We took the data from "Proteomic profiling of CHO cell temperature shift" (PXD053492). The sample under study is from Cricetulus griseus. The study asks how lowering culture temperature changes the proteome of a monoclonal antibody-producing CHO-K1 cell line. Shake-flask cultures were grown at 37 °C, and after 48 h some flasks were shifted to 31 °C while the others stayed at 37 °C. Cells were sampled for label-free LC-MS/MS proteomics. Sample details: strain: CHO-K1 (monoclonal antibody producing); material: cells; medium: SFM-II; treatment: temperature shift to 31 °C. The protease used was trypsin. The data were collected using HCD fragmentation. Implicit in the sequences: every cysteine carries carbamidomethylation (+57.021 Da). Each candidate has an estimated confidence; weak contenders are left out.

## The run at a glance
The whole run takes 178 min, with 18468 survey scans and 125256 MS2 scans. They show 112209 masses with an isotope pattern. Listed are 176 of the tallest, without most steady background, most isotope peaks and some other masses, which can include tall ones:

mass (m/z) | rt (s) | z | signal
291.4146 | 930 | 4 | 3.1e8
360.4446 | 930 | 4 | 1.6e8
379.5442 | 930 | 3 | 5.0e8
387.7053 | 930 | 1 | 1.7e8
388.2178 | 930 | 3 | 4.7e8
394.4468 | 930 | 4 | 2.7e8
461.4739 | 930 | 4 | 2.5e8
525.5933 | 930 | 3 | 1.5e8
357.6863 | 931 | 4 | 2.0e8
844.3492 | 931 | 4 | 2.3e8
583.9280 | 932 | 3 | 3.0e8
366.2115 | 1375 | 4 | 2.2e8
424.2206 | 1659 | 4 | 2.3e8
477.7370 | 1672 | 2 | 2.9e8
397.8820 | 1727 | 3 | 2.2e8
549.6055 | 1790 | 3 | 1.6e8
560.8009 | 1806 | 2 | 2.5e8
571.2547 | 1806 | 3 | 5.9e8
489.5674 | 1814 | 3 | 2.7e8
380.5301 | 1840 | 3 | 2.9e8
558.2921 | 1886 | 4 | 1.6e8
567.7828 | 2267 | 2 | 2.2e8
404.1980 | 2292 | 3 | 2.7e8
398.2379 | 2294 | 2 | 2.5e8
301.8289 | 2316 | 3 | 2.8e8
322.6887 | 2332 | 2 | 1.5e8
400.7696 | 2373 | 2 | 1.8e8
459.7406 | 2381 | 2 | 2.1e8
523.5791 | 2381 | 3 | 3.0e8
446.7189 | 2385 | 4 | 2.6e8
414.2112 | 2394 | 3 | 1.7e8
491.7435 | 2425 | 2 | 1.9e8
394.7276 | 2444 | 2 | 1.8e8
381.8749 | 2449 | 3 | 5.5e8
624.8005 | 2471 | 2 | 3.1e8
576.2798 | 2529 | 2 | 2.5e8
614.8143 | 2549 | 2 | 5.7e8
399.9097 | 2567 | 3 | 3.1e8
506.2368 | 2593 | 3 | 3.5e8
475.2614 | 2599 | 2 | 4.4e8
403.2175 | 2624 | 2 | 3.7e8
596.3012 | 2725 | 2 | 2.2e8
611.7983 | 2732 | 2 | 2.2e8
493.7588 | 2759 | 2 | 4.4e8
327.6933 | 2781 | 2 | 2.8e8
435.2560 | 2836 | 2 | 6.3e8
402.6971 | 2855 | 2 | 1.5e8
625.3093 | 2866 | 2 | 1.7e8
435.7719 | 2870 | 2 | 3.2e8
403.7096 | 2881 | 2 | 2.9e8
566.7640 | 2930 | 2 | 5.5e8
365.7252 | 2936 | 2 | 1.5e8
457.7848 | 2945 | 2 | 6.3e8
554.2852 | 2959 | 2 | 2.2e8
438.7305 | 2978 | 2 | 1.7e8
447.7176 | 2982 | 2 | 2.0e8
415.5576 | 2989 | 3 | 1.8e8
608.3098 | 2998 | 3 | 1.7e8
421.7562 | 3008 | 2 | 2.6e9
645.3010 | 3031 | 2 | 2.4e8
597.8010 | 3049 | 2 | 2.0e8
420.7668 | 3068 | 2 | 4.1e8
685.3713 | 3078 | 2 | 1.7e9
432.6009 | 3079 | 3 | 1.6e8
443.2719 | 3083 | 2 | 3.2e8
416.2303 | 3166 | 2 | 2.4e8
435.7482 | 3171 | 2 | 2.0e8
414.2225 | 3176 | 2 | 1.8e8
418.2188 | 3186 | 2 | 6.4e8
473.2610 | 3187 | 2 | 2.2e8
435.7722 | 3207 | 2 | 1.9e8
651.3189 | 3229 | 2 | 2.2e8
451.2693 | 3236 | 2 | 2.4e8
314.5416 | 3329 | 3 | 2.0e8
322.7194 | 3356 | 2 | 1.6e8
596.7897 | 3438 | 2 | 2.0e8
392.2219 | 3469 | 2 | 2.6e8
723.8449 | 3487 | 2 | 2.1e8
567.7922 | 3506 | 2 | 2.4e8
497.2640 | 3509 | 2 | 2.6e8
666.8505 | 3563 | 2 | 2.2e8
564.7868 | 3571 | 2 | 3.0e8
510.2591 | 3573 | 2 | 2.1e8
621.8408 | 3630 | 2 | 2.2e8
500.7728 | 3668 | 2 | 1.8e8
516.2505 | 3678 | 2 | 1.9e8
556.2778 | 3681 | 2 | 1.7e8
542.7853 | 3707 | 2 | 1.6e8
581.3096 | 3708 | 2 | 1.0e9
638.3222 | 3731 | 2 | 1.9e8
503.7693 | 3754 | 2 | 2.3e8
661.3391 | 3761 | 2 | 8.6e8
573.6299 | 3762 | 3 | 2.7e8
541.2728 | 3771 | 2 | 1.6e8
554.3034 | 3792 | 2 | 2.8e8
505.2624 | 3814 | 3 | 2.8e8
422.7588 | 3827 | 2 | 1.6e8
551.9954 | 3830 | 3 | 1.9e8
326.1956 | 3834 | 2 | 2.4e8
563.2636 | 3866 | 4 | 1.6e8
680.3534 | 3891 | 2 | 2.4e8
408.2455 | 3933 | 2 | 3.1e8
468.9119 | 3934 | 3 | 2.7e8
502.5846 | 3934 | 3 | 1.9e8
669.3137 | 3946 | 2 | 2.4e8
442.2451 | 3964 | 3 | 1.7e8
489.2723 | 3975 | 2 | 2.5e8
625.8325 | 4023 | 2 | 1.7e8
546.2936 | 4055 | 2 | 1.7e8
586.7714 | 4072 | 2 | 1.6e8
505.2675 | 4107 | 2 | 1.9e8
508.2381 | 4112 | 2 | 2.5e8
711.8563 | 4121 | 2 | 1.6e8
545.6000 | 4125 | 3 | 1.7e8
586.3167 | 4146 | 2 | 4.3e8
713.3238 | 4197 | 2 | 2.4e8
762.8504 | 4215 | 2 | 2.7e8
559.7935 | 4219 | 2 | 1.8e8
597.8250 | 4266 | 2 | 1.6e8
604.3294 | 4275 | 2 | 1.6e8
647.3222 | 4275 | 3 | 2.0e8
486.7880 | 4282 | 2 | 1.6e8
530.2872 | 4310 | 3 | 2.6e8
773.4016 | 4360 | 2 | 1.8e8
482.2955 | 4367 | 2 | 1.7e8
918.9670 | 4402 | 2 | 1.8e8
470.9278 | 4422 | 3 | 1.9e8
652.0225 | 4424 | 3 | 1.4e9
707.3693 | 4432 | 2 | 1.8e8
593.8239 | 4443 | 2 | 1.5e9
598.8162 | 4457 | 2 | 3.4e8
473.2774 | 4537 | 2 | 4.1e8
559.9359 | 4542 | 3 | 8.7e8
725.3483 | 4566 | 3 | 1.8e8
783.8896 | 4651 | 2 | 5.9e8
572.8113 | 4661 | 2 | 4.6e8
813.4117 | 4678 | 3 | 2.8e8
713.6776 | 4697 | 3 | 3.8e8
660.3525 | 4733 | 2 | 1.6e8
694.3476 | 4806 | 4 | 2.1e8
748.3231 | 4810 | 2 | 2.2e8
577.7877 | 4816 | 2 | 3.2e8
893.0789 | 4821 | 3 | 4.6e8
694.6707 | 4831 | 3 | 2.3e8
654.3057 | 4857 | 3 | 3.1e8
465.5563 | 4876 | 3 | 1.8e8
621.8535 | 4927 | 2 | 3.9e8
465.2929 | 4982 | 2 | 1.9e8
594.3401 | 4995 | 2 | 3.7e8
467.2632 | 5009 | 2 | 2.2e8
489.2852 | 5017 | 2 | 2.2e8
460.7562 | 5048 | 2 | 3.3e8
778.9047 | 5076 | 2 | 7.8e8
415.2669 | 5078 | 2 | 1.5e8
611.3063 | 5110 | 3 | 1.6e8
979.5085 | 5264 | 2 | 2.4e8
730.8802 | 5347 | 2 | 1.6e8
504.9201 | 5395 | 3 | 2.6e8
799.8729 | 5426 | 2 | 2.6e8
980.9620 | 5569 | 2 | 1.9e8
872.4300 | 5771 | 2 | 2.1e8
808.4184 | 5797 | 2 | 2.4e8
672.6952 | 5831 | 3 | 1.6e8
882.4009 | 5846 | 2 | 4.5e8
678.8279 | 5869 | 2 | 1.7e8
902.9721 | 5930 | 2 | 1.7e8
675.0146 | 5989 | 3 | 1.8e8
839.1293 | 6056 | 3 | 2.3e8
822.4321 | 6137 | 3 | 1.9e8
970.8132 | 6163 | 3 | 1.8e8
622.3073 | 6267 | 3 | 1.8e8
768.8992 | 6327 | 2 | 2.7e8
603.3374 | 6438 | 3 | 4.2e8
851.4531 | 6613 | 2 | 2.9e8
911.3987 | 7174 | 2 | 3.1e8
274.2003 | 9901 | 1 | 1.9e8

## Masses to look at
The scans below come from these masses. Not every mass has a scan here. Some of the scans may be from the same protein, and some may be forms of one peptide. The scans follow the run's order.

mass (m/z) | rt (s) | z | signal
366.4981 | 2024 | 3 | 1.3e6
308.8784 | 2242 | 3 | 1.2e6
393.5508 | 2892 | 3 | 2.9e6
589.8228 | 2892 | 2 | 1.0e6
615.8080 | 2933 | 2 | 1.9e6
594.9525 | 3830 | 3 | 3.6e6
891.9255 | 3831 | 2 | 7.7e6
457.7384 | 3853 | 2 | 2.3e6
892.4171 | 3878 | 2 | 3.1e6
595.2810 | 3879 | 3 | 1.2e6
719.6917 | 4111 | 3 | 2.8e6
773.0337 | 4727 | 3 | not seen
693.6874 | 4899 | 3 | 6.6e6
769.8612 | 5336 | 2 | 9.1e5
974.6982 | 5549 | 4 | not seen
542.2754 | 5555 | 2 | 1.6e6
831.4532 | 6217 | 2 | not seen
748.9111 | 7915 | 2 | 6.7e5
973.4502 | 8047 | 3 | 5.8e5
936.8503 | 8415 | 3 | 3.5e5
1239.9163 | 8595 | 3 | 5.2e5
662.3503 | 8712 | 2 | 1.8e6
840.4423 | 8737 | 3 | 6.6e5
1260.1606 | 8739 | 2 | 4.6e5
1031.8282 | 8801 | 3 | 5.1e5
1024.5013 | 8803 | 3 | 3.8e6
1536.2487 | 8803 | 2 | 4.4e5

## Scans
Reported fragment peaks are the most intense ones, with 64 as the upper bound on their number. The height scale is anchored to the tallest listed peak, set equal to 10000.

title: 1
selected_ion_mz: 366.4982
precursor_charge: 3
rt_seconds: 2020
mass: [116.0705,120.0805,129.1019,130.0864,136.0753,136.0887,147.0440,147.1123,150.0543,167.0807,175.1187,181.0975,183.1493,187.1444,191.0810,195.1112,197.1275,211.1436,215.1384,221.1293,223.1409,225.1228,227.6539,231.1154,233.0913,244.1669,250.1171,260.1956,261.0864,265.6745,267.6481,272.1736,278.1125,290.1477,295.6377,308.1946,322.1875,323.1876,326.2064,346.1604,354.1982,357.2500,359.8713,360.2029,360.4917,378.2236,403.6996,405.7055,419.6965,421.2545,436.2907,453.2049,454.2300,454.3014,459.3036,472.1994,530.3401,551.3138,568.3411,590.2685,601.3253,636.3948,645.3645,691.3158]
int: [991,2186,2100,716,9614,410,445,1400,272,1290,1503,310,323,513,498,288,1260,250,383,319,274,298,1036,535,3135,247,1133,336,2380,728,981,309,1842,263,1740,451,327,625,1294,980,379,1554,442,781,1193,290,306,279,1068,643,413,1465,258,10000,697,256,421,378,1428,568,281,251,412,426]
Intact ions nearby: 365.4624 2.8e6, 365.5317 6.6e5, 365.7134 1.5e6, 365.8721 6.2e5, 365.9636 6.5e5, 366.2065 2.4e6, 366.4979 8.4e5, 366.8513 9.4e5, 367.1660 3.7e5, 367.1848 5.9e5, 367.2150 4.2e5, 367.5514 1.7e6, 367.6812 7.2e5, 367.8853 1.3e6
Potential peptides:
  QMFTHYDR, fairly confident
Ion assignments: 175.1187: y1 | 290.1477: y2 | 453.2049: y3 | 590.2685: y4 | 295.6377: y4^2 | 691.3158: y5 | 346.1604: y5^2 | 419.6965: y6^2 | 360.4917: precursor-H2O^3 | 120.0805: Imm-F | 136.0753: Imm-Y

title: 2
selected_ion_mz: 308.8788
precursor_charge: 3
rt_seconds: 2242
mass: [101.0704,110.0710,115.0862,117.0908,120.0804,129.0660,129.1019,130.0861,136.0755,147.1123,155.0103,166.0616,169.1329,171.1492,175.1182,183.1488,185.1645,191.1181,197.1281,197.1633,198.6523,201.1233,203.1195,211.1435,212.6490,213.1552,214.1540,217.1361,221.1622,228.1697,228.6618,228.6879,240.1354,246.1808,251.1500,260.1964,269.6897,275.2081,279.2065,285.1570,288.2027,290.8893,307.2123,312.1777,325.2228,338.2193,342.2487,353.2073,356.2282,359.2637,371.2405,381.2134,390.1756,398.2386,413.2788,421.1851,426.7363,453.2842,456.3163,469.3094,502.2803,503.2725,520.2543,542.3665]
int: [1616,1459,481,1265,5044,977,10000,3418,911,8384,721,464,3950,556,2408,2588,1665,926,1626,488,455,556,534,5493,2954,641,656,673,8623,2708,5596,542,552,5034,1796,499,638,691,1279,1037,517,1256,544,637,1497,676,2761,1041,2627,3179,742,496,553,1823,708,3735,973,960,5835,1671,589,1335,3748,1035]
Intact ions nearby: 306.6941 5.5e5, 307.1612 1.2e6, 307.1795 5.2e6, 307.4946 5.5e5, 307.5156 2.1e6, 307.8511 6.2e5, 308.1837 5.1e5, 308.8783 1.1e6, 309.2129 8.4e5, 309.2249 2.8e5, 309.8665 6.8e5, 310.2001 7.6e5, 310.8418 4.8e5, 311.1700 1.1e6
Potential peptides:
  VKQLPLVK, confident
Ion assignments: 147.1123: y1 | 246.1808: y2 | 359.2637: y3 | 456.3163: y4 | 228.6618: y4^2 | 413.2788: y7^2 | 228.1697: b2 | 356.2282: b3 | 469.3094: b4 | 129.1019: y1-H2O | 130.0861: y1-NH3 | 211.1435: b2-NH3 | 338.2193: b3-H2O | 101.0704: Imm-Q

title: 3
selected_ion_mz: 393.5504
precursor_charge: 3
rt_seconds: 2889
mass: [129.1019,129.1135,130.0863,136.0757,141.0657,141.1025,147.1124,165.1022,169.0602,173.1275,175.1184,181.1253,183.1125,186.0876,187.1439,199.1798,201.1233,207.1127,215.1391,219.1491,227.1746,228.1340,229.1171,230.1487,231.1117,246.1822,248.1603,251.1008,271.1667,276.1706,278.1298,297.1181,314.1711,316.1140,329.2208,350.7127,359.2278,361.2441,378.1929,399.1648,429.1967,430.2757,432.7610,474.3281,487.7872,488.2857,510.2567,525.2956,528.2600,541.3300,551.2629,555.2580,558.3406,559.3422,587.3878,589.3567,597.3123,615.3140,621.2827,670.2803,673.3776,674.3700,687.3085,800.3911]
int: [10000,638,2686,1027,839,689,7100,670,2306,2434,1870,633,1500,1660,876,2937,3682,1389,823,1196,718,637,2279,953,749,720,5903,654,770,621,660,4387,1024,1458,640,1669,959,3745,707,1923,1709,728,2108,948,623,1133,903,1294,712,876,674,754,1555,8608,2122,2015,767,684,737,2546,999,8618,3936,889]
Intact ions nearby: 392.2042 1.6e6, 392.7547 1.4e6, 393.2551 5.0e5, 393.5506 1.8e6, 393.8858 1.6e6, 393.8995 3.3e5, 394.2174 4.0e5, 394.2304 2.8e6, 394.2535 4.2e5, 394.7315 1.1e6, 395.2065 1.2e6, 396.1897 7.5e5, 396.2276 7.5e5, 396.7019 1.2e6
Potential peptides:
  EGQFKDIITK, confident
Ion assignments: 147.1124: y1 | 248.1603: y2 | 361.2441: y3 | 181.1253: y3^2 | 474.3281: y4 | 589.3567: y5 | 359.2278: y6^2 | 432.7610: y7^2 | 525.2956: y9^2 | 129.1019: y1-H2O | 130.0863: y1-NH3 | 230.1487: y2-H2O | 350.7127: y6-NH3^2 | 487.7872: y8-H2O^2 | 169.0602: b2-H2O | 297.1181: b3-H2O | 687.3085: b6-H2O | 800.3911: b7-H2O

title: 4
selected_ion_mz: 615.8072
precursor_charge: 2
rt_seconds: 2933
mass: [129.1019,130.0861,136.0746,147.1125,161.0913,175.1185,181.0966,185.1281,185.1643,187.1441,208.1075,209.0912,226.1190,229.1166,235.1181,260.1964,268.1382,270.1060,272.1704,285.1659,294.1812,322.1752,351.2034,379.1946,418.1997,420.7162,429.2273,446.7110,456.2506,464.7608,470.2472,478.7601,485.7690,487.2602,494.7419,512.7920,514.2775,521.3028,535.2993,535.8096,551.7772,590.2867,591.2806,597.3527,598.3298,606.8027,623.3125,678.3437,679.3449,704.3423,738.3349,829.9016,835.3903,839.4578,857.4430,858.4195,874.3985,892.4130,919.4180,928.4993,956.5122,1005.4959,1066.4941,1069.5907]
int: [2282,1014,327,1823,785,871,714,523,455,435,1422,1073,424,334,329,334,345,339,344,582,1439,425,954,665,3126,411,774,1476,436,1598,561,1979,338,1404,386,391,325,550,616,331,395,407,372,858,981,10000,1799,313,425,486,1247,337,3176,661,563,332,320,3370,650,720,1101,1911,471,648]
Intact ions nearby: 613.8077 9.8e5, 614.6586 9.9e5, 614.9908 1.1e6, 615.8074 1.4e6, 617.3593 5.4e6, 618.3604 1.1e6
Potential peptides:
  QPLGPDGSQGFK, confident
Ion assignments: 147.1125: y1 | 294.1812: y2 | 351.2034: y3 | 623.3125: y6 | 738.3349: y7 | 835.3903: y8 | 418.1997: y8^2 | 892.4130: y9 | 446.7110: y9^2 | 1005.4959: y10 | 551.7772: y11^2 | 226.1190: b2 | 129.1019: y1-H2O | 130.0861: y1-NH3 | 874.3985: y9-H2O | 494.7419: y10-NH3^2 | 208.1075: b2-H2O | 209.0912: b2-NH3 | 322.1752: b3-NH3 | 379.1946: b4-NH3 | 590.2867: b6-H2O | 591.2806: b6-NH3 | 919.4180: b10-H2O | 1066.4941: b11-H2O | 606.8027: precursor-H2O^2 | 270.1060: int. GPD

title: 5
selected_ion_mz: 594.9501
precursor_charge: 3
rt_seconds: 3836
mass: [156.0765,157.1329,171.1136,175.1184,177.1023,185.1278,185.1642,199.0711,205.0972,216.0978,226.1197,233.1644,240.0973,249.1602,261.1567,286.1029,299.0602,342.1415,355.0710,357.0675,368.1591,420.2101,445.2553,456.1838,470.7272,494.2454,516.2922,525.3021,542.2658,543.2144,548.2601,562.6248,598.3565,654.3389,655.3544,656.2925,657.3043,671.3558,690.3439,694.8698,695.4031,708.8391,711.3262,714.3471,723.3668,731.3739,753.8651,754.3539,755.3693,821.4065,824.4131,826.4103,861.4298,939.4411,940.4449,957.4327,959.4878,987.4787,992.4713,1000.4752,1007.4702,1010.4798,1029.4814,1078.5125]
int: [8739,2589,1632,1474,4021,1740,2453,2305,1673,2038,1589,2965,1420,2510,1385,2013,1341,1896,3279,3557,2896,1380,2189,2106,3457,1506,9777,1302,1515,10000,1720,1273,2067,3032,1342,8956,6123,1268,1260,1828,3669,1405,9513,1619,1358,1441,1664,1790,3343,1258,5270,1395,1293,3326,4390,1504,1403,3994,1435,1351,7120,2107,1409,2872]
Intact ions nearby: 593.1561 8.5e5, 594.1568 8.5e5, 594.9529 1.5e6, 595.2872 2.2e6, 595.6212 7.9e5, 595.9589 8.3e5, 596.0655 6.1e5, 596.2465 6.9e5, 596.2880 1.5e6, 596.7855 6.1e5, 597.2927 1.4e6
Potential peptides:
  LPATAAESESAVISNGEH, confident
Ion assignments: 156.0765: y1 | 342.1415: y3 | 456.1838: y4 | 543.2144: y5 | 656.2925: y6 | 755.3693: y7 | 826.4103: y8 | 525.3021: b6 | 654.3389: b7 | 723.3668: b8-H2O | 939.4411: b10-H2O | 1010.4798: b11-H2O

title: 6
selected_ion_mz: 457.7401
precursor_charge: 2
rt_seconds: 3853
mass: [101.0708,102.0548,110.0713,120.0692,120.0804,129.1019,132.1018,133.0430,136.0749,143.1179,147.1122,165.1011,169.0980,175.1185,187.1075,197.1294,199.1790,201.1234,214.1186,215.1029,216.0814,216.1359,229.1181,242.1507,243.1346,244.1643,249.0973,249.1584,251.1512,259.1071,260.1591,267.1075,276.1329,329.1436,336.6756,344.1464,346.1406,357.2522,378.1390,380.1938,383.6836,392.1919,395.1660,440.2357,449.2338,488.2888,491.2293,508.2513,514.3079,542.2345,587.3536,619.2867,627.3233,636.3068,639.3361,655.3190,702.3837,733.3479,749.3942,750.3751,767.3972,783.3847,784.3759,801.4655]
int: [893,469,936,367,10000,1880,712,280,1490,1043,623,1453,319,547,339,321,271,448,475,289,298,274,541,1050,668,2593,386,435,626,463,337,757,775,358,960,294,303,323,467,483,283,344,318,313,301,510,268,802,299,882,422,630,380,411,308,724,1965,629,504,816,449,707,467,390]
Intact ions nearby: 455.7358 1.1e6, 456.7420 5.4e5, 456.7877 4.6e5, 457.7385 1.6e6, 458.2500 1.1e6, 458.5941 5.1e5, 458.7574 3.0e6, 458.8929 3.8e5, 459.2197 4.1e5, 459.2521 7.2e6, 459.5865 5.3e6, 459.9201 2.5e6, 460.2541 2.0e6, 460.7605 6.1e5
Potential peptides:
  FQEHLQL, fairly confident
Ion assignments: 132.1018: y1 | 260.1591: y2 | 639.3361: y5 | 767.3972: y6 | 276.1329: b2 | 542.2345: b4 | 655.3190: b5 | 783.3847: b6 | 392.1919: b6^2 | 242.1507: y2-H2O | 243.1346: y2-NH3 | 749.3942: y6-H2O | 750.3751: y6-NH3 | 259.1071: b2-NH3 | 383.6836: b6-NH3^2 | 627.3233: a5 | 449.2338: precursor-NH3^2 | 380.1938: int. EHL | 395.1660: int. QEH | 508.2513: int. QEHL | 101.0708: Imm-Q | 102.0548: Imm-E | 110.0713: Imm-H | 120.0804: Imm-F

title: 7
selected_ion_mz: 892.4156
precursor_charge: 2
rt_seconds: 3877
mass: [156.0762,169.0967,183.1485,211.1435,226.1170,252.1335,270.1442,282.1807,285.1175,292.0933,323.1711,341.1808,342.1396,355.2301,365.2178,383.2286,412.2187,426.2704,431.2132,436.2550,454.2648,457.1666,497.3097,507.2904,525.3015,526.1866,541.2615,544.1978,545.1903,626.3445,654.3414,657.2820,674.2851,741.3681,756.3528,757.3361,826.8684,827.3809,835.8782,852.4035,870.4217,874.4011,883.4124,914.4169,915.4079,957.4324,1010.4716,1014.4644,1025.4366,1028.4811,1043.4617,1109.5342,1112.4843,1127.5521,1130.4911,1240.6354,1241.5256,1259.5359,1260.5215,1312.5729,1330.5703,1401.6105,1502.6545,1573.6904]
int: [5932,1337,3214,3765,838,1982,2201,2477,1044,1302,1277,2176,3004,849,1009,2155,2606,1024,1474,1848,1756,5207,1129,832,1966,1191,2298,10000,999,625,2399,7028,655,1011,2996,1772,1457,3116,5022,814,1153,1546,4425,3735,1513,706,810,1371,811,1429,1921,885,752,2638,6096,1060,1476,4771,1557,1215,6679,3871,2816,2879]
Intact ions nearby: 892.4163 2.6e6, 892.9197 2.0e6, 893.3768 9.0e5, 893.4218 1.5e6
Compared with scan 5, the neutral mass is about 0.99 Da heavier. The peaks in common include that scan's b6, b7, y1 and y3. Moved by the same mass: scan 5's y4 to 457.1666, y5 to 544.1978, y6 to 657.2820, y7 to 756.3528, y8 to 827.3809.
Potential peptides:
  LPATAAESESAVISN[Deamidated]GEH, confident
Ion assignments: 156.0762: y1 | 285.1175: y2 | 342.1396: y3 | 457.1666: y4 | 544.1978: y5 | 657.2820: y6 | 756.3528: y7 | 827.3809: y8 | 914.4169: y9 | 1043.4617: y10 | 1130.4911: y11 | 1259.5359: y12 | 1330.5703: y13 | 1401.6105: y14 | 1502.6545: y15 | 1573.6904: y16 | 835.8782: y17^2 | 211.1435: b2 | 282.1807: b3 | 383.2286: b4 | 454.2648: b5 | 525.3015: b6 | 654.3414: b7 | 741.3681: b8 | 870.4217: b9 | 1028.4811: b11 | 1127.5521: b12 | 1240.6354: b13 | 526.1866: y5-H2O | 1112.4843: y11-H2O | 1241.5256: y12-H2O | 1312.5729: y13-H2O | 826.8684: y17-H2O^2 | 365.2178: b4-H2O | 436.2550: b5-H2O | 507.2904: b6-H2O | 852.4035: b9-H2O | 1010.4716: b11-H2O | 1109.5342: b12-H2O | 183.1485: a2 | 355.2301: a4 | 426.2704: a5 | 497.3097: a6 | 626.3445: a7 | 883.4124: precursor-H2O^2 | 169.0967: int. PA | 252.1335: int. PAT-H2O | 270.1442: int. PAT | 341.1808: int. PATA | 412.2187: int. PATAA | 541.2615: int. PATAAE

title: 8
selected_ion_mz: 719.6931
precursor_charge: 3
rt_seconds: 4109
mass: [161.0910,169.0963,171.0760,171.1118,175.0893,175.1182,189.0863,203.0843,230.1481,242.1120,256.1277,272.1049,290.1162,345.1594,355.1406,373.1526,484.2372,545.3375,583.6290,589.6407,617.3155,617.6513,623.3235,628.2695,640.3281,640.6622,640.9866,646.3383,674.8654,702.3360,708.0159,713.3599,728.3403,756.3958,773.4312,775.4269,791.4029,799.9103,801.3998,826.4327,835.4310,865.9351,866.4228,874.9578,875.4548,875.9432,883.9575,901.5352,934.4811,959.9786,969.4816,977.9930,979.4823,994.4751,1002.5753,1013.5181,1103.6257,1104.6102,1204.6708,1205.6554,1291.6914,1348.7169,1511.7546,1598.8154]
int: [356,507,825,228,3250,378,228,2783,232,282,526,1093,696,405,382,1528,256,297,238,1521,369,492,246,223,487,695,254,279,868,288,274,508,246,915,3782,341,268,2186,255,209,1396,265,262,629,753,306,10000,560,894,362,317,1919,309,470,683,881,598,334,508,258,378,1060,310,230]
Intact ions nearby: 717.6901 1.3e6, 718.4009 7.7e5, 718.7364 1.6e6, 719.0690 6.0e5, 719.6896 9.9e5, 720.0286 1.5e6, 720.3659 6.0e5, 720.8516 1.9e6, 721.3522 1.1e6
Potential peptides:
  MASTPASYGSTTTKPMGLLSR, confident
Ion assignments: 175.1182: y1 | 545.3375: y5 | 773.4312: y7 | 901.5352: y8 | 1002.5753: y9 | 1103.6257: y10 | 1204.6708: y11 | 1291.6914: y12 | 1348.7169: y13 | 674.8654: y13^2 | 756.3958: y14^2 | 1598.8154: y15 | 799.9103: y15^2 | 835.4310: y16^2 | 883.9575: y17^2 | 934.4811: y18^2 | 623.3235: y18^3 | 977.9930: y19^2 | 1013.5181: y20^2 | 203.0843: b2 | 290.1162: b3 | 791.4029: y15-NH3^2 | 826.4327: y16-H2O^2 | 874.9578: y17-H2O^2 | 969.4816: y19-NH3^2 | 272.1049: b3-H2O | 373.1526: b4-H2O | 628.2695: b7-H2O | 175.0893: a2 | 161.0910: int. ST-CO | 169.0963: int. PA | 171.0760: int. ST-H2O | 171.1118: int. GL | 189.0863: int. ST | 230.1481: int. TK | 256.1277: int. PAS | 875.4548: y17-H2O^2+i

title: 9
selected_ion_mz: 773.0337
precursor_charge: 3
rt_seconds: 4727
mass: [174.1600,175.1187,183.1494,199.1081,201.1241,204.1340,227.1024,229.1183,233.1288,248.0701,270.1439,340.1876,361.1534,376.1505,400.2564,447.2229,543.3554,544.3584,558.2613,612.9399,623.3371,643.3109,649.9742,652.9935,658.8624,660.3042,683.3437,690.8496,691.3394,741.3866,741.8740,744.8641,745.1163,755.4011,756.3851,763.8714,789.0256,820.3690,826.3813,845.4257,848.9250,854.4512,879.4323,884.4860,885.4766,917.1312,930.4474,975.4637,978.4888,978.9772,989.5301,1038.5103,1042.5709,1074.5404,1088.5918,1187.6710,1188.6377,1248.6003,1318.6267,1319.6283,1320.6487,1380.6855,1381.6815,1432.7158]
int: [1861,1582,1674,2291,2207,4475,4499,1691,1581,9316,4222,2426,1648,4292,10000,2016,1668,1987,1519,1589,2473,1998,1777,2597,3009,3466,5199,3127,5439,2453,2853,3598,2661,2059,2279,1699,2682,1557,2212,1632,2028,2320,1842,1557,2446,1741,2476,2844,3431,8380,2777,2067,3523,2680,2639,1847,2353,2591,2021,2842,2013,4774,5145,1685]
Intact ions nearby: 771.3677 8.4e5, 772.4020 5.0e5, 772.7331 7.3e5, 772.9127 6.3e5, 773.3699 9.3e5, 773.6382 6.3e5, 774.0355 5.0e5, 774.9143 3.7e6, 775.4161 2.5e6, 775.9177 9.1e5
Potential peptides:
  SCLPYDVTPEQALSHSEVQ[Deamidated]R, doubtful
  SCLPYDVTPEQ[Deamidated]ALSHSEVQR, doubtful
Ion assignments (first sequence): 175.1187: y1 | 1381.6815: y12 | 691.3394: y12^2 | 741.8740: y13^2 | 848.9250: y15^2 | 930.4474: y16^2 | 978.9772: y17^2 | 248.0701: b2 | 361.1534: b3 | 826.3813: y7-NH3 | 376.1505: int. PYD

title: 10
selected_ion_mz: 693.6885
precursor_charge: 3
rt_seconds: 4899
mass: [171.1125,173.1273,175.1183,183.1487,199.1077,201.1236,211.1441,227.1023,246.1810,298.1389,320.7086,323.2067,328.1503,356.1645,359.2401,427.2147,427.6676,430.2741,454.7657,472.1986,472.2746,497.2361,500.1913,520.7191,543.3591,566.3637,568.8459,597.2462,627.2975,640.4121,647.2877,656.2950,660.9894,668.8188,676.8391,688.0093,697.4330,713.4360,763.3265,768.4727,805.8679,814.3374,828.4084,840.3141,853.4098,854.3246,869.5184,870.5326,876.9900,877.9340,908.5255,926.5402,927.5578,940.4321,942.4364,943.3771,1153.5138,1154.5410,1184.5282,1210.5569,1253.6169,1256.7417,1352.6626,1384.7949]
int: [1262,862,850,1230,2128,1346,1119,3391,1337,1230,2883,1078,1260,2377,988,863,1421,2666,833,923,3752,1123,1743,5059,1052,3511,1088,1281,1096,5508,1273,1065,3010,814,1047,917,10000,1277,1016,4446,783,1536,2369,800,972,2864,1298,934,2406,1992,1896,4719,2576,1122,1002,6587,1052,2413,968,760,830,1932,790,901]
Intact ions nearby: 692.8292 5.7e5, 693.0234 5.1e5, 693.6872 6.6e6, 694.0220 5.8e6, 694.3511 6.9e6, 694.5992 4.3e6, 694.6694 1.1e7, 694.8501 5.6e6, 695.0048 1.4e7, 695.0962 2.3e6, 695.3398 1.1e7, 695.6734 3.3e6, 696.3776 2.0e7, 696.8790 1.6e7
Potential peptides:
  ISMSHEEEPLGTAGPLALAR, confident
Ion assignments: 175.1183: y1 | 359.2401: y3 | 430.2741: y4 | 543.3591: y5 | 640.4121: y6 | 320.7086: y6^2 | 697.4330: y7 | 768.4727: y8 | 869.5184: y9 | 926.5402: y10 | 568.8459: y12^2 | 201.1236: b2 | 814.3374: b7 | 943.3771: b8 | 472.1986: b8^2 | 520.7191: b9^2 | 1153.5138: b10 | 656.2950: b12^2 | 908.5255: y10-H2O | 454.7657: y10-H2O^2 | 647.2877: b12-H2O^2 | 173.1273: a2 | 688.0093: precursor-NH3^3 | 171.1125: int. LG | 183.1487: int. PL-CO | 199.1077: int. EP-CO | 211.1441: int. PL | 227.1023: int. EP

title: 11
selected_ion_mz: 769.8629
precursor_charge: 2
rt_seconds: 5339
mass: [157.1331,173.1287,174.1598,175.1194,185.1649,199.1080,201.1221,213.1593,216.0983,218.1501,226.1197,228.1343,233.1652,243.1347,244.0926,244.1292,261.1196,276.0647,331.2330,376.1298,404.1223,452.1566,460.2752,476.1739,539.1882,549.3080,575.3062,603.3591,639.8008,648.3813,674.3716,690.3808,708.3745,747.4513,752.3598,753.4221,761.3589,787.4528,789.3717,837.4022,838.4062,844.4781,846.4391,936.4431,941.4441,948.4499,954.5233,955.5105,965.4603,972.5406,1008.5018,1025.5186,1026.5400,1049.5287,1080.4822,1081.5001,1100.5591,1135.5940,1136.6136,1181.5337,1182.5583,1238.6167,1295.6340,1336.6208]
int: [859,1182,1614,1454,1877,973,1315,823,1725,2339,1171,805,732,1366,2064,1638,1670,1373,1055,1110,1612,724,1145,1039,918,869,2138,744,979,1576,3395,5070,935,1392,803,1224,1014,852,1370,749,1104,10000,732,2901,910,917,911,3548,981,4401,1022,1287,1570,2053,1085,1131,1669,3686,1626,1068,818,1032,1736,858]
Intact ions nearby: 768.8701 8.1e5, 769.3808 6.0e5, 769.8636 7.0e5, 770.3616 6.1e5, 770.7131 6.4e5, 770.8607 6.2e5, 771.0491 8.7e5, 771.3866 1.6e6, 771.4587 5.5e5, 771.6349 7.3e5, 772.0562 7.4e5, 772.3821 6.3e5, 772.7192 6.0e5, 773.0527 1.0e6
Potential peptides:
  AGDCYQGLVDELAK, confident
Ion assignments: 218.1501: y2 | 331.2330: y3 | 460.2752: y4 | 575.3062: y5 | 674.3716: y6 | 787.4528: y7 | 844.4781: y8 | 972.5406: y9 | 1135.5940: y10 | 1295.6340: y11 | 244.0926: b3 | 404.1223: b4 | 201.1221: y2-NH3 | 954.5233: y9-H2O | 955.5105: y9-NH3 | 639.8008: y11-NH3^2 | 216.0983: a3 | 376.1298: a4 | 761.3589: precursor-NH3^2 | 185.1649: int. LV-CO | 213.1593: int. LV | 243.1347: int. EL | 276.0647: int. DC | 452.1566: int. CYQ

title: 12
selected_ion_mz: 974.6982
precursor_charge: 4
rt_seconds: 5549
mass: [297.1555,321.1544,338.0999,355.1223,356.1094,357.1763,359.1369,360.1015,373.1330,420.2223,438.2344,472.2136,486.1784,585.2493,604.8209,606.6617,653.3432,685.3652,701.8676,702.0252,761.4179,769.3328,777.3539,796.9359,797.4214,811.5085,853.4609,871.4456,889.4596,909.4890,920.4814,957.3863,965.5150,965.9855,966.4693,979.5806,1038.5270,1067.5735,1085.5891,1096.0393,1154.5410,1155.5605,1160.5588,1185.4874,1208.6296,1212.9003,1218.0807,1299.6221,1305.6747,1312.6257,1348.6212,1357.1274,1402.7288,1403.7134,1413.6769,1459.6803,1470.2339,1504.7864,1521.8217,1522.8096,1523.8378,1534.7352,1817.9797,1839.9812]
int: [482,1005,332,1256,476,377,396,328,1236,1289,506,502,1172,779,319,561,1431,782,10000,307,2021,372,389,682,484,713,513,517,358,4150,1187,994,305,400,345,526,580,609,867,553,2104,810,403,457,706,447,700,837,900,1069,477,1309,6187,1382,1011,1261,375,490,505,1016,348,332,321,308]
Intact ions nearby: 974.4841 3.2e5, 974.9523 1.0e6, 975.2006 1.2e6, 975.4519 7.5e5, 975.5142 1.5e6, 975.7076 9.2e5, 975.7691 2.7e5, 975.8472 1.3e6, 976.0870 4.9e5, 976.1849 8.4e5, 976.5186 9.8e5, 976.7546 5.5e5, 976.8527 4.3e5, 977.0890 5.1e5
Potential peptides:
  [Acetyl]-AEQDVENELLDYDEDEEPQAPQESTPAPPKKDVK, fairly confident
Ion assignments: 811.5085: y7 | 979.5806: y9 | 1521.8217: y14 | 761.4179: y14^2 | 796.9359: y15^2 | 1817.9797: y17 | 909.4890: y17^2 | 606.6617: y17^3 | 1038.5270: y19^2 | 1096.0393: y20^2 | 1160.5588: y21^2 | 1218.0807: y22^2 | 1299.6221: y23^2 | 1357.1274: y24^2 | 1413.6769: y25^2 | 1470.2339: y26^2 | 1534.7352: y27^2 | 486.1784: b4 | 585.2493: b5 | 957.3863: b8 | 1504.7864: y14-NH3 | 965.5150: y18-NH3^2 | 1348.6212: y24-NH3^2 | 297.1555: int. PQA | 355.1223: int. EQD-H2O | 357.1763: int. NEL | 360.1015: int. DED | 373.1330: int. EQD

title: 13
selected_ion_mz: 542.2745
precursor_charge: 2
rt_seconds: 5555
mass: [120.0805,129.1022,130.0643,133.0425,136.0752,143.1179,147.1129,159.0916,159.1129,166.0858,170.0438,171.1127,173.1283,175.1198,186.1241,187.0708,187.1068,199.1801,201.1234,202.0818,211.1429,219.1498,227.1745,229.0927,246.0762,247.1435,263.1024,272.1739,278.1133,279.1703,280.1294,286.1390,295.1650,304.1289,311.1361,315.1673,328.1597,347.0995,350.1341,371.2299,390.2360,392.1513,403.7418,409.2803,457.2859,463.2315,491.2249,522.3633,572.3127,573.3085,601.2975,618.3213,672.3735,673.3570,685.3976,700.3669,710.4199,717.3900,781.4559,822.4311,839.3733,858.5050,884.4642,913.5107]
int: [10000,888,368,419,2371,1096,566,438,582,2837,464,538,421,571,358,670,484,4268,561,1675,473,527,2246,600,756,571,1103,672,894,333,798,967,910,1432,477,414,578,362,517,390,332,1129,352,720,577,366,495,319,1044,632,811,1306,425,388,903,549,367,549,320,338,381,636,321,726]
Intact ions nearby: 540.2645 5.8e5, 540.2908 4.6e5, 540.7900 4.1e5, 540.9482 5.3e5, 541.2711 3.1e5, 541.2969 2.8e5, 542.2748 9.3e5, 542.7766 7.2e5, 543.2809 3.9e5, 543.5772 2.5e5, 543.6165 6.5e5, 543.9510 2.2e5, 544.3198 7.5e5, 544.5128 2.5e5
Potential peptides:
  LLYNNVSNF, confident
Ion assignments: 166.0858: y1 | 280.1294: y2 | 227.1745: b2 | 390.2360: b3 | 618.3213: b5 | 717.3900: b6 | 263.1024: y2-NH3 | 350.1341: y3-NH3 | 601.2975: b5-NH3 | 700.3669: b6-NH3 | 199.1801: a2 | 159.1129: int. VS-CO | 187.1068: int. VS | 202.0818: int. SN | 229.0927: int. NN | 278.1133: int. YN | 328.1597: int. NNV | 491.2249: int. YNNV | 120.0805: Imm-F | 136.0752: Imm-Y

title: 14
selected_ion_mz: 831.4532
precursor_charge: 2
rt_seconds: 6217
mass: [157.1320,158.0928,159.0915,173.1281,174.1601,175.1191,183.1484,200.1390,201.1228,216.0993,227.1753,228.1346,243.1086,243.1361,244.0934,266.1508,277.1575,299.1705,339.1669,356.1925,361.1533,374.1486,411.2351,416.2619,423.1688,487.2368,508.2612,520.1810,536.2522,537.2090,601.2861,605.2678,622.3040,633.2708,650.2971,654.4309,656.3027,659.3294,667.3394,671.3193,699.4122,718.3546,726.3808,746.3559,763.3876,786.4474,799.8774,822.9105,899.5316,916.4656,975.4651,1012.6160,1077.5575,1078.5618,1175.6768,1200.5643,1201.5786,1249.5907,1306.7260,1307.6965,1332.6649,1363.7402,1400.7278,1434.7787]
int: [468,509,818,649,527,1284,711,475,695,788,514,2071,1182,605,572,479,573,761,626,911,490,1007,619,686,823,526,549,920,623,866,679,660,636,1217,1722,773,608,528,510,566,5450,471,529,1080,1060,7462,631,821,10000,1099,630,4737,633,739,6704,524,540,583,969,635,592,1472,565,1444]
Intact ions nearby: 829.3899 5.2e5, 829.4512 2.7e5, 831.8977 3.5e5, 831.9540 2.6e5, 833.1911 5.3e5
Potential peptides:
  INAGMYILSPSVLQR, confident
Ion assignments: 175.1191: y1 | 416.2619: y3 | 699.4122: y6 | 786.4474: y7 | 899.5316: y8 | 1012.6160: y9 | 1175.6768: y10 | 1306.7260: y11 | 1363.7402: y12 | 1434.7787: y13 | 228.1346: b2 | 299.1705: b3 | 356.1925: b4 | 487.2368: b5 | 650.2971: b6 | 763.3876: b7 | 158.0928: y1-NH3 | 339.1669: b4-NH3 | 633.2708: b6-NH3 | 746.3559: b7-NH3 | 200.1390: a2 | 622.3040: a6 | 173.1281: int. LS-CO | 201.1228: int. LS | 227.1753: int. IL | 243.1086: int. NAG | 277.1575: int. YI | 374.1486: int. NAGM | 423.1688: int. AGMY

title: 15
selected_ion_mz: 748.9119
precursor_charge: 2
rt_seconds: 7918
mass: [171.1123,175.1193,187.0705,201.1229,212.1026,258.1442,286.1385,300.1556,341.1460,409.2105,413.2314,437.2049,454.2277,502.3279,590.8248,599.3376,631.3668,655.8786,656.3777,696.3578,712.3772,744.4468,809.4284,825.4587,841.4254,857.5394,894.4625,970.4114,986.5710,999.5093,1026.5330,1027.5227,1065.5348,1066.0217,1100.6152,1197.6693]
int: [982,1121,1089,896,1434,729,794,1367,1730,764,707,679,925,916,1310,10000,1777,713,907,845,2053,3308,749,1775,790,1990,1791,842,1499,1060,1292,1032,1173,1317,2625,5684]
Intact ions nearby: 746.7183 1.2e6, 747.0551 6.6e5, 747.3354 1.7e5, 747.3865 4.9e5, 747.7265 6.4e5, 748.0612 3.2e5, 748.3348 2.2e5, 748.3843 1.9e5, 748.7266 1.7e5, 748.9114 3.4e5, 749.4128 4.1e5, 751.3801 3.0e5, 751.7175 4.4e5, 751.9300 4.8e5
Potential peptides:
  ADLPNELIELLEK, confident
Ion assignments: 631.3668: y5 | 744.4468: y6 | 986.5710: y8 | 1100.6152: y9 | 1197.6693: y10 | 599.3376: y10^2 | 655.8786: y11^2 | 187.0705: b2 | 300.1556: b3 | 258.1442: y2-H2O | 590.8248: y10-NH3^2 | 212.1026: int. PN | 341.1460: int. PNE | 454.2277: int. LPNE | 696.3578: int. PNELIE | 656.3777: y11^2+i

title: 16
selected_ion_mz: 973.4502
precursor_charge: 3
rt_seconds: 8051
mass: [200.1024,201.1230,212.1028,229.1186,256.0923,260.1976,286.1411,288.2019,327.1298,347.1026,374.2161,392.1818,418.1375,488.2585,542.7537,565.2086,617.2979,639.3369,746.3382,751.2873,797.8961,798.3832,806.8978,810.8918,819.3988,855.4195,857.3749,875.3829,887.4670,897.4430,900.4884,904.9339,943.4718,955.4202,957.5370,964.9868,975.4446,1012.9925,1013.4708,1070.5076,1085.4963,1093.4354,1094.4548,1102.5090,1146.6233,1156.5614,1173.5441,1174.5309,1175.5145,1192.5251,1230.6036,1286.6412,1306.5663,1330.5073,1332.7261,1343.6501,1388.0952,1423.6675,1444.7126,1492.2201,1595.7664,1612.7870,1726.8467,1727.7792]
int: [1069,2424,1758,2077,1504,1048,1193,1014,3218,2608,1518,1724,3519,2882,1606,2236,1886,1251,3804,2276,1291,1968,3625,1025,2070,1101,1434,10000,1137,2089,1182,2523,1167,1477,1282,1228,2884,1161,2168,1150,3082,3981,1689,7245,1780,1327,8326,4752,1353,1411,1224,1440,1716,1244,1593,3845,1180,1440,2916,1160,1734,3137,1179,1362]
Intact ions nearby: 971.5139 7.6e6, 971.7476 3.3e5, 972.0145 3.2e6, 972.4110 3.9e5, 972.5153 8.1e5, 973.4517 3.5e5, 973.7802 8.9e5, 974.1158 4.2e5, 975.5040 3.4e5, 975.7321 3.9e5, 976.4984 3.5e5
Potential peptides:
  DACAFWDNLVNPATGLAQVEEENAQR, confident
Ion assignments: 374.2161: y3 | 488.2585: y4 | 617.2979: y5 | 746.3382: y6 | 875.3829: y7 | 1102.5090: y9 | 1173.5441: y10 | 1286.6412: y11 | 1343.6501: y12 | 1444.7126: y13 | 1612.7870: y15 | 806.8978: y15^2 | 1726.8467: y16 | 347.1026: b3 | 418.1375: b4 | 565.2086: b5 | 751.2873: b6 | 1093.4354: b9 | 1192.5251: b10 | 1306.5663: b11 | 857.3749: y7-H2O | 1085.4963: y9-NH3 | 542.7537: y9-H2O^2 | 1595.7664: y15-NH3 | 797.8961: y15-H2O^2 | 798.3832: y15-NH3^2 | 855.4195: y16-NH3^2 | 904.9339: y17-NH3^2 | 1727.7792: b16-H2O | 200.1024: int. AQ | 201.1230: int. VE-CO | 212.1028: int. NP | 229.1186: int. VE

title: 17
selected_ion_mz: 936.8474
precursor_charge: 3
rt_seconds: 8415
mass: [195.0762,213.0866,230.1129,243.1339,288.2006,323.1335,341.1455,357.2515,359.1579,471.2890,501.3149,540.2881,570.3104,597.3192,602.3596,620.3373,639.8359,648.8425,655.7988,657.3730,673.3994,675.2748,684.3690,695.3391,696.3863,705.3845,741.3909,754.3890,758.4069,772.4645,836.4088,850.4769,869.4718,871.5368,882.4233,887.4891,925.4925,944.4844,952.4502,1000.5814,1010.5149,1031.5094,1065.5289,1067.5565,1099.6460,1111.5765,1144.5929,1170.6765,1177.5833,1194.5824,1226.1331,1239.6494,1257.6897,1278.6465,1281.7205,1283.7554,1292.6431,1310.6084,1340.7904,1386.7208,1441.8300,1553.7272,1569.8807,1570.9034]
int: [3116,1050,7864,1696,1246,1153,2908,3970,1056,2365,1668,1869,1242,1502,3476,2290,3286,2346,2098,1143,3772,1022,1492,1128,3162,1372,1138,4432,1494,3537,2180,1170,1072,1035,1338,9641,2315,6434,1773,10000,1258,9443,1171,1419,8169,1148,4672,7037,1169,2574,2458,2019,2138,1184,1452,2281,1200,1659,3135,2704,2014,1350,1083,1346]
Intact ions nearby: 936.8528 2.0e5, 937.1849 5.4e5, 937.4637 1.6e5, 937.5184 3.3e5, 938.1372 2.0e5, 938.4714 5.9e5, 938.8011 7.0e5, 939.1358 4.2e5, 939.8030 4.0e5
Potential peptides:
  TQPGETVLVTAAAGATGLAVIDVATNVLR, confident
Ion assignments: 288.2006: y2 | 501.3149: y4 | 602.3596: y5 | 673.3994: y6 | 772.4645: y7 | 887.4891: y8 | 1000.5814: y9 | 1099.6460: y10 | 1170.6765: y11 | 1283.7554: y12 | 1340.7904: y13 | 1441.8300: y14 | 1569.8807: y16 | 230.1129: b2 | 925.4925: b9 | 1239.6494: b13 | 869.4718: y8-H2O | 1281.7205: y27-NH3^2 | 213.0866: b2-NH3 | 695.3391: b7-H2O | 1278.6465: b14-H2O | 597.3192: int. PGETVL
Likely also present: ETQPPETVQNWIELLSGETWNPLK (3+, m/z 937.14): 471.2890: y4 | 657.3730: y5 | 944.4844: y8 | 1031.5094: y9 | 1144.5929: y10 | 1386.7208: y12

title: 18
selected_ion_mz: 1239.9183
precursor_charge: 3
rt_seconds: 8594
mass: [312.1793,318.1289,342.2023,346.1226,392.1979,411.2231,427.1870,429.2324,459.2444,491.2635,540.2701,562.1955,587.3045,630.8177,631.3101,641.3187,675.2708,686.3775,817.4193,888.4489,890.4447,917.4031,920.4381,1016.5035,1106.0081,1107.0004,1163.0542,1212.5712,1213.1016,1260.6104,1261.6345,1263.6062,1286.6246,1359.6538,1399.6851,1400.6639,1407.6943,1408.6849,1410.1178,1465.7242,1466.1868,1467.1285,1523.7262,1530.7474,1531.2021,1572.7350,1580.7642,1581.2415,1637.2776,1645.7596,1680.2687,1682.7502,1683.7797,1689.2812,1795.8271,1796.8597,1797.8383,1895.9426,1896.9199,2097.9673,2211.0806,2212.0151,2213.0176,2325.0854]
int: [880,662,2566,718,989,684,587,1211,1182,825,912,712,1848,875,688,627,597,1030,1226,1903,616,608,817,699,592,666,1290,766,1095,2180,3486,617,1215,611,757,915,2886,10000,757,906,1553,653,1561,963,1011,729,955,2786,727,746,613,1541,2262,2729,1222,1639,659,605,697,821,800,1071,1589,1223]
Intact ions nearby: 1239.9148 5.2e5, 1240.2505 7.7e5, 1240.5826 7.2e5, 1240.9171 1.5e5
Potential peptides:
  DLLSETEDPFFVLNSDVICDFPFQ[Deamidated]AMVQFHR, tentative
  DLLSETEDPFFVLN[Deamidated]SDVICDFPFQAMVQFHR, doubtful
These differ only in where the modification sits.
Ion assignments (first sequence): 312.1793: y2 | 459.2444: y3 | 587.3045: y4 | 686.3775: y5 | 817.4193: y6 | 888.4489: y7 | 1261.6345: y10 | 631.3101: y10^2 | 1408.6849: y11 | 1523.7262: y12 | 1796.8597: y14 | 2097.9673: y17 | 2212.0151: y18 | 2325.0854: y19 | 1163.0542: y19^2 | 1212.5712: y20^2 | 1359.6538: y22^2 | 342.2023: b3 | 429.2324: b4 | 1399.6851: y23-NH3^2 | 1680.2687: y28-NH3^2 | 411.2231: b4-H2O | 540.2701: b5-H2O | 641.3187: b6-H2O | 318.1289: int. SET | 392.1979: int. PFF | 2213.0176: y18+i

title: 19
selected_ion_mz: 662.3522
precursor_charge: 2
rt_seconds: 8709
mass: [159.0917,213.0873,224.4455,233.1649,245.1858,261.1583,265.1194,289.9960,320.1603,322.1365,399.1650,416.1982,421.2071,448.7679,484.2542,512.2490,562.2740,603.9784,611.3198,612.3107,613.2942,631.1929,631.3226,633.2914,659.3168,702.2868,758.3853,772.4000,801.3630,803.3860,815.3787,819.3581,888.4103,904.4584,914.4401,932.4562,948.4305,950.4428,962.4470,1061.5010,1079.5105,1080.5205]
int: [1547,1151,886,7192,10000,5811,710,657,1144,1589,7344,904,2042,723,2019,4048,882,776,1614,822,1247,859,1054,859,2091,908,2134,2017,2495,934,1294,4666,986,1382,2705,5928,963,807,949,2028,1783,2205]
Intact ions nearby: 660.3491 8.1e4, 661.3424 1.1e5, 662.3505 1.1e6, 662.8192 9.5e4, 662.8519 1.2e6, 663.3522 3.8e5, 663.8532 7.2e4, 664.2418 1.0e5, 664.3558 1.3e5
Potential peptides:
  VGYTPDWIFLL, confident
Ion assignments: 245.1858: y2 | 320.1603: b3 | 421.2071: b4 | 633.2914: b6 | 819.3581: b7 | 932.4562: b8 | 1079.5105: b9 | 801.3630: b7-H2O | 914.4401: b8-H2O | 1061.5010: b9-H2O | 904.4584: a8 | 399.1650: int. PDW | 512.2490: int. PDWI | 659.3168: int. PDWIF | 772.4000: int. PDWIFL | 159.0917: Imm-W | 1080.5205: b9+i

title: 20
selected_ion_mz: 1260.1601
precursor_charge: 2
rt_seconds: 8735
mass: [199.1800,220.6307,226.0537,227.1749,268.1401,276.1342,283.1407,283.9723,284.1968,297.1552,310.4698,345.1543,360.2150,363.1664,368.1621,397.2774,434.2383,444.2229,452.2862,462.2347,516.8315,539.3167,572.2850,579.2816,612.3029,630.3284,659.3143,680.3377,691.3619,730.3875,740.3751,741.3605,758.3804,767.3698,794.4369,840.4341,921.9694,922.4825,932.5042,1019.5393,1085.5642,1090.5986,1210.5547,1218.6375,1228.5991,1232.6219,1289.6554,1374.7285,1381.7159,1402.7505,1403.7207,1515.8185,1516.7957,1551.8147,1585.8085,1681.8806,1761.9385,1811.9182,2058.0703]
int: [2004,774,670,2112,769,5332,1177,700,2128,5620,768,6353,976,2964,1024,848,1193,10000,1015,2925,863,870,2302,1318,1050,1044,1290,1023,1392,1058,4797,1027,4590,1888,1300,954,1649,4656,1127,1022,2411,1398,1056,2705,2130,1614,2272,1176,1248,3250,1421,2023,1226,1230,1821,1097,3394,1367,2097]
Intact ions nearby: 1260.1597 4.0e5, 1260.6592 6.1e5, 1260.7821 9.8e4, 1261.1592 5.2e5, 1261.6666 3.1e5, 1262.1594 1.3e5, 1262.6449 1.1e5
Potential peptides:
  FQSVPAQPGQTSPLLQYFGILLD, fairly confident
Ion assignments: 360.2150: y3 | 840.4341: y7 | 1761.9385: y16 | 2058.0703: y19 | 276.1342: b2 | 363.1664: b3 | 462.2347: b4 | 630.3284: b6 | 758.3804: b7 | 1228.5991: b12 | 1551.8147: b15 | 345.1543: b3-H2O | 444.2229: b4-H2O | 612.3029: b6-H2O | 740.3751: b7-H2O | 741.3605: b7-NH3 | 434.2383: a4 | 730.3875: a7 | 199.1800: int. LL-CO | 227.1749: int. LL | 283.1407: int. QPG | 284.1968: int. GIL | 297.1552: int. PAQ | 368.1621: int. YFG | 452.2862: int. PLLQ

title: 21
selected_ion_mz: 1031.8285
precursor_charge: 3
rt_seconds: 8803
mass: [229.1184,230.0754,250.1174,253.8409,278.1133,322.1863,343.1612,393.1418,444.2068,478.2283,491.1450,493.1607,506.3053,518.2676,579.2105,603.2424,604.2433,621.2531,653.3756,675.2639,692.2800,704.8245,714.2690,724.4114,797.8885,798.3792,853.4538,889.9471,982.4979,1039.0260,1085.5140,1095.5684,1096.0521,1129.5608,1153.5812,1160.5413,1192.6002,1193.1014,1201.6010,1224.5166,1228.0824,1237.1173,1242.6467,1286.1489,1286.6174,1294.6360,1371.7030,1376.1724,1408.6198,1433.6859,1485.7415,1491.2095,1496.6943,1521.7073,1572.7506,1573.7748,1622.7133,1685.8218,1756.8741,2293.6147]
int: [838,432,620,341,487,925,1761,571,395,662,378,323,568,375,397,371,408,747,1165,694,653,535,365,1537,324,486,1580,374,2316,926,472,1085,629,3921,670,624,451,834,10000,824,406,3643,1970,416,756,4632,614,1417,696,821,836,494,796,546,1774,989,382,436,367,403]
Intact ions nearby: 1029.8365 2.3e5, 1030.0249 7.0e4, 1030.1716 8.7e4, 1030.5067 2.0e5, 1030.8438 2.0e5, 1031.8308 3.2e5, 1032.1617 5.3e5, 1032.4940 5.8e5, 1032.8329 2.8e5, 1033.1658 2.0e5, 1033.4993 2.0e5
Potential peptides: none found

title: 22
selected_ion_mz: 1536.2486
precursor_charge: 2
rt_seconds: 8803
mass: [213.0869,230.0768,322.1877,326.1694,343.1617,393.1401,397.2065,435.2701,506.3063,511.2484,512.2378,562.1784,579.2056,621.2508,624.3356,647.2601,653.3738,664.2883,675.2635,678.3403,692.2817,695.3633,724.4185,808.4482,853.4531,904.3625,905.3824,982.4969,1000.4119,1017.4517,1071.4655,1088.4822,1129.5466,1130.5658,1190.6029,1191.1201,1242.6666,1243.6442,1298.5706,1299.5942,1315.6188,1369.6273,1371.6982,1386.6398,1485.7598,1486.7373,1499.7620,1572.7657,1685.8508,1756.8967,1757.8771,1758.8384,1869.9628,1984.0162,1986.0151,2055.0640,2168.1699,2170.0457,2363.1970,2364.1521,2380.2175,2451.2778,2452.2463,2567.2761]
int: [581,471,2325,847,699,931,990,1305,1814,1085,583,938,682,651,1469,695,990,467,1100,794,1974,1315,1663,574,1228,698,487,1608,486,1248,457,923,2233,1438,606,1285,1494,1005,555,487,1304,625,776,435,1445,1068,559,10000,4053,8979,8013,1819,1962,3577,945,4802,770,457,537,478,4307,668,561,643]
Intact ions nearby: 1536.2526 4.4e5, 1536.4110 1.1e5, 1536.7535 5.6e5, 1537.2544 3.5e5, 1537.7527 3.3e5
Potential peptides:
  LDNYDAPDIANIAISNELFEEAFAIFR, confident
Ion assignments: 322.1877: y2 | 435.2701: y3 | 506.3063: y4 | 653.3738: y5 | 724.4185: y6 | 853.4531: y7 | 982.4969: y8 | 1129.5466: y9 | 1242.6666: y10 | 1371.6982: y11 | 1485.7598: y12 | 1572.7657: y13 | 1685.8508: y14 | 1756.8967: y15 | 1869.9628: y16 | 1984.0162: y17 | 2055.0640: y18 | 2168.1699: y19 | 2380.2175: y21 | 1190.6029: y21^2 | 2451.2778: y22 | 343.1617: b3 | 621.2508: b5 | 692.2817: b6 | 904.3625: b8 | 1017.4517: b9 | 1088.4822: b10 | 1315.6188: b12 | 1386.6398: b13 | 1499.7620: b14 | 2363.1970: y21-NH3 | 675.2635: b6-NH3 | 1000.4119: b9-NH3 | 1071.4655: b10-NH3 | 1298.5706: b12-NH3 | 1369.6273: b13-NH3 | 664.2883: a6 | 213.0869: int. PD | 230.0768: int. DN | 326.1694: int. PDI | 393.1401: int. DNY | 397.2065: int. APDI | 511.2484: int. PDIAN | 624.3356: int. PDIANI

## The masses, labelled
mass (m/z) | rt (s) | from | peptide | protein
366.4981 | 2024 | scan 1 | QMFTHYDR | Cltc
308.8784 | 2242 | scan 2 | VKQLPLVK | Cltc
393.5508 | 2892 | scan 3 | EGQFKDIITK | Cltc
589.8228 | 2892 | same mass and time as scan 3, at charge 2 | EGQFKDIITK | Cltc
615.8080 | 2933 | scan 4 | QPLGPDGSQGFK | Szrd1
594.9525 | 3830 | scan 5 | LPATAAESESAVISNGEH | HMGCS1
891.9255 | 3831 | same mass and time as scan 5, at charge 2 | LPATAAESESAVISNGEH | HMGCS1
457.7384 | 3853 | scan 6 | FQEHLQL | Cltc
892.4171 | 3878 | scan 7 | LPATAAESESAVISN[Deamidated]GEH | HMGCS1
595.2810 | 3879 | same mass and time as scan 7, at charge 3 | LPATAAESESAVISN[Deamidated]GEH | HMGCS1
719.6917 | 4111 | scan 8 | MASTPASYGSTTTKPMGLLSR | Sec1 family domain-containing protein 1 (A0A061I230)
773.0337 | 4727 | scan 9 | SCLPYDVTPEQALSHSEVQ[Deamidated]R (only a guess) | Iqgap3, if the peptide is right
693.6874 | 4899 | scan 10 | ISMSHEEEPLGTAGPLALAR | Gmppb
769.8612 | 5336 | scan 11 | AGDCYQGLVDELAK | Iqgap3
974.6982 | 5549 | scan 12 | [Acetyl]-AEQDVENELLDYDEDEEPQAPQESTPAPPKKDVK | RNA helicase (A0A061IEQ4)
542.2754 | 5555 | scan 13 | LLYNNVSNF | Cltc
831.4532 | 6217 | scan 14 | INAGMYILSPSVLQR | Gmppb
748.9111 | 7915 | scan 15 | ADLPNELIELLEK | Cltc
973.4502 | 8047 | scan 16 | DACAFWDNLVNPATGLAQVEEENAQR | Iqgap3
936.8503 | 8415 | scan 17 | TQPGETVLVTAAAGATGLAVIDVATNVLR | Crystallin zeta like 2 (A0A8C2QFB0)
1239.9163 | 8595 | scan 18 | DLLSETEDPFFVLNSDVICDFPFQ[Deamidated]AMVQFHR (uncertain) | Gmppb, if the peptide is right
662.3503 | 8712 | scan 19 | VGYTPDWIFLL | Cltc
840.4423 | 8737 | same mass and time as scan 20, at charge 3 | FQSVPAQPGQTSPLLQYFGILLD | Cltc
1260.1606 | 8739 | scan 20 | FQSVPAQPGQTSPLLQYFGILLD | Cltc
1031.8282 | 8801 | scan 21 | unknown | -
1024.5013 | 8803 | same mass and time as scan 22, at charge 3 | LDNYDAPDIANIAISNELFEEAFAIFR | Cltc
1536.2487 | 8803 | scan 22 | LDNYDAPDIANIAISNELFEEAFAIFR | Cltc

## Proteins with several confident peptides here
- Scans 1, 2, 3, 6, 13, 15, 19, 20 and 22: 9 peptides of Clathrin heavy chain (Cltc, A0A9J7GCS2). These scans cover residues 9-15, 401-423, 508-518, 603-610, 998-1010, 1047-1073, 1216-1224, 1388-1397 and 1442-1449 of its 1682 residues.
- Scans 10 and 14: 2 peptides of Mannose-1-phosphate guanylyltransferase catalytic subunit beta (Gmppb, A0A8C2QP26). These scans cover residues 75-94 and 171-185 of its 360 residues. Scan 18 may belong here too.
- Scans 11 and 16: 2 peptides of Ras GTPase-activating-like protein IQGAP3 isoform X1 (Iqgap3, A0A9J7J4X4). These scans cover residues 459-484 and 1457-1470 of its 1634 residues. Scan 9 may belong here too.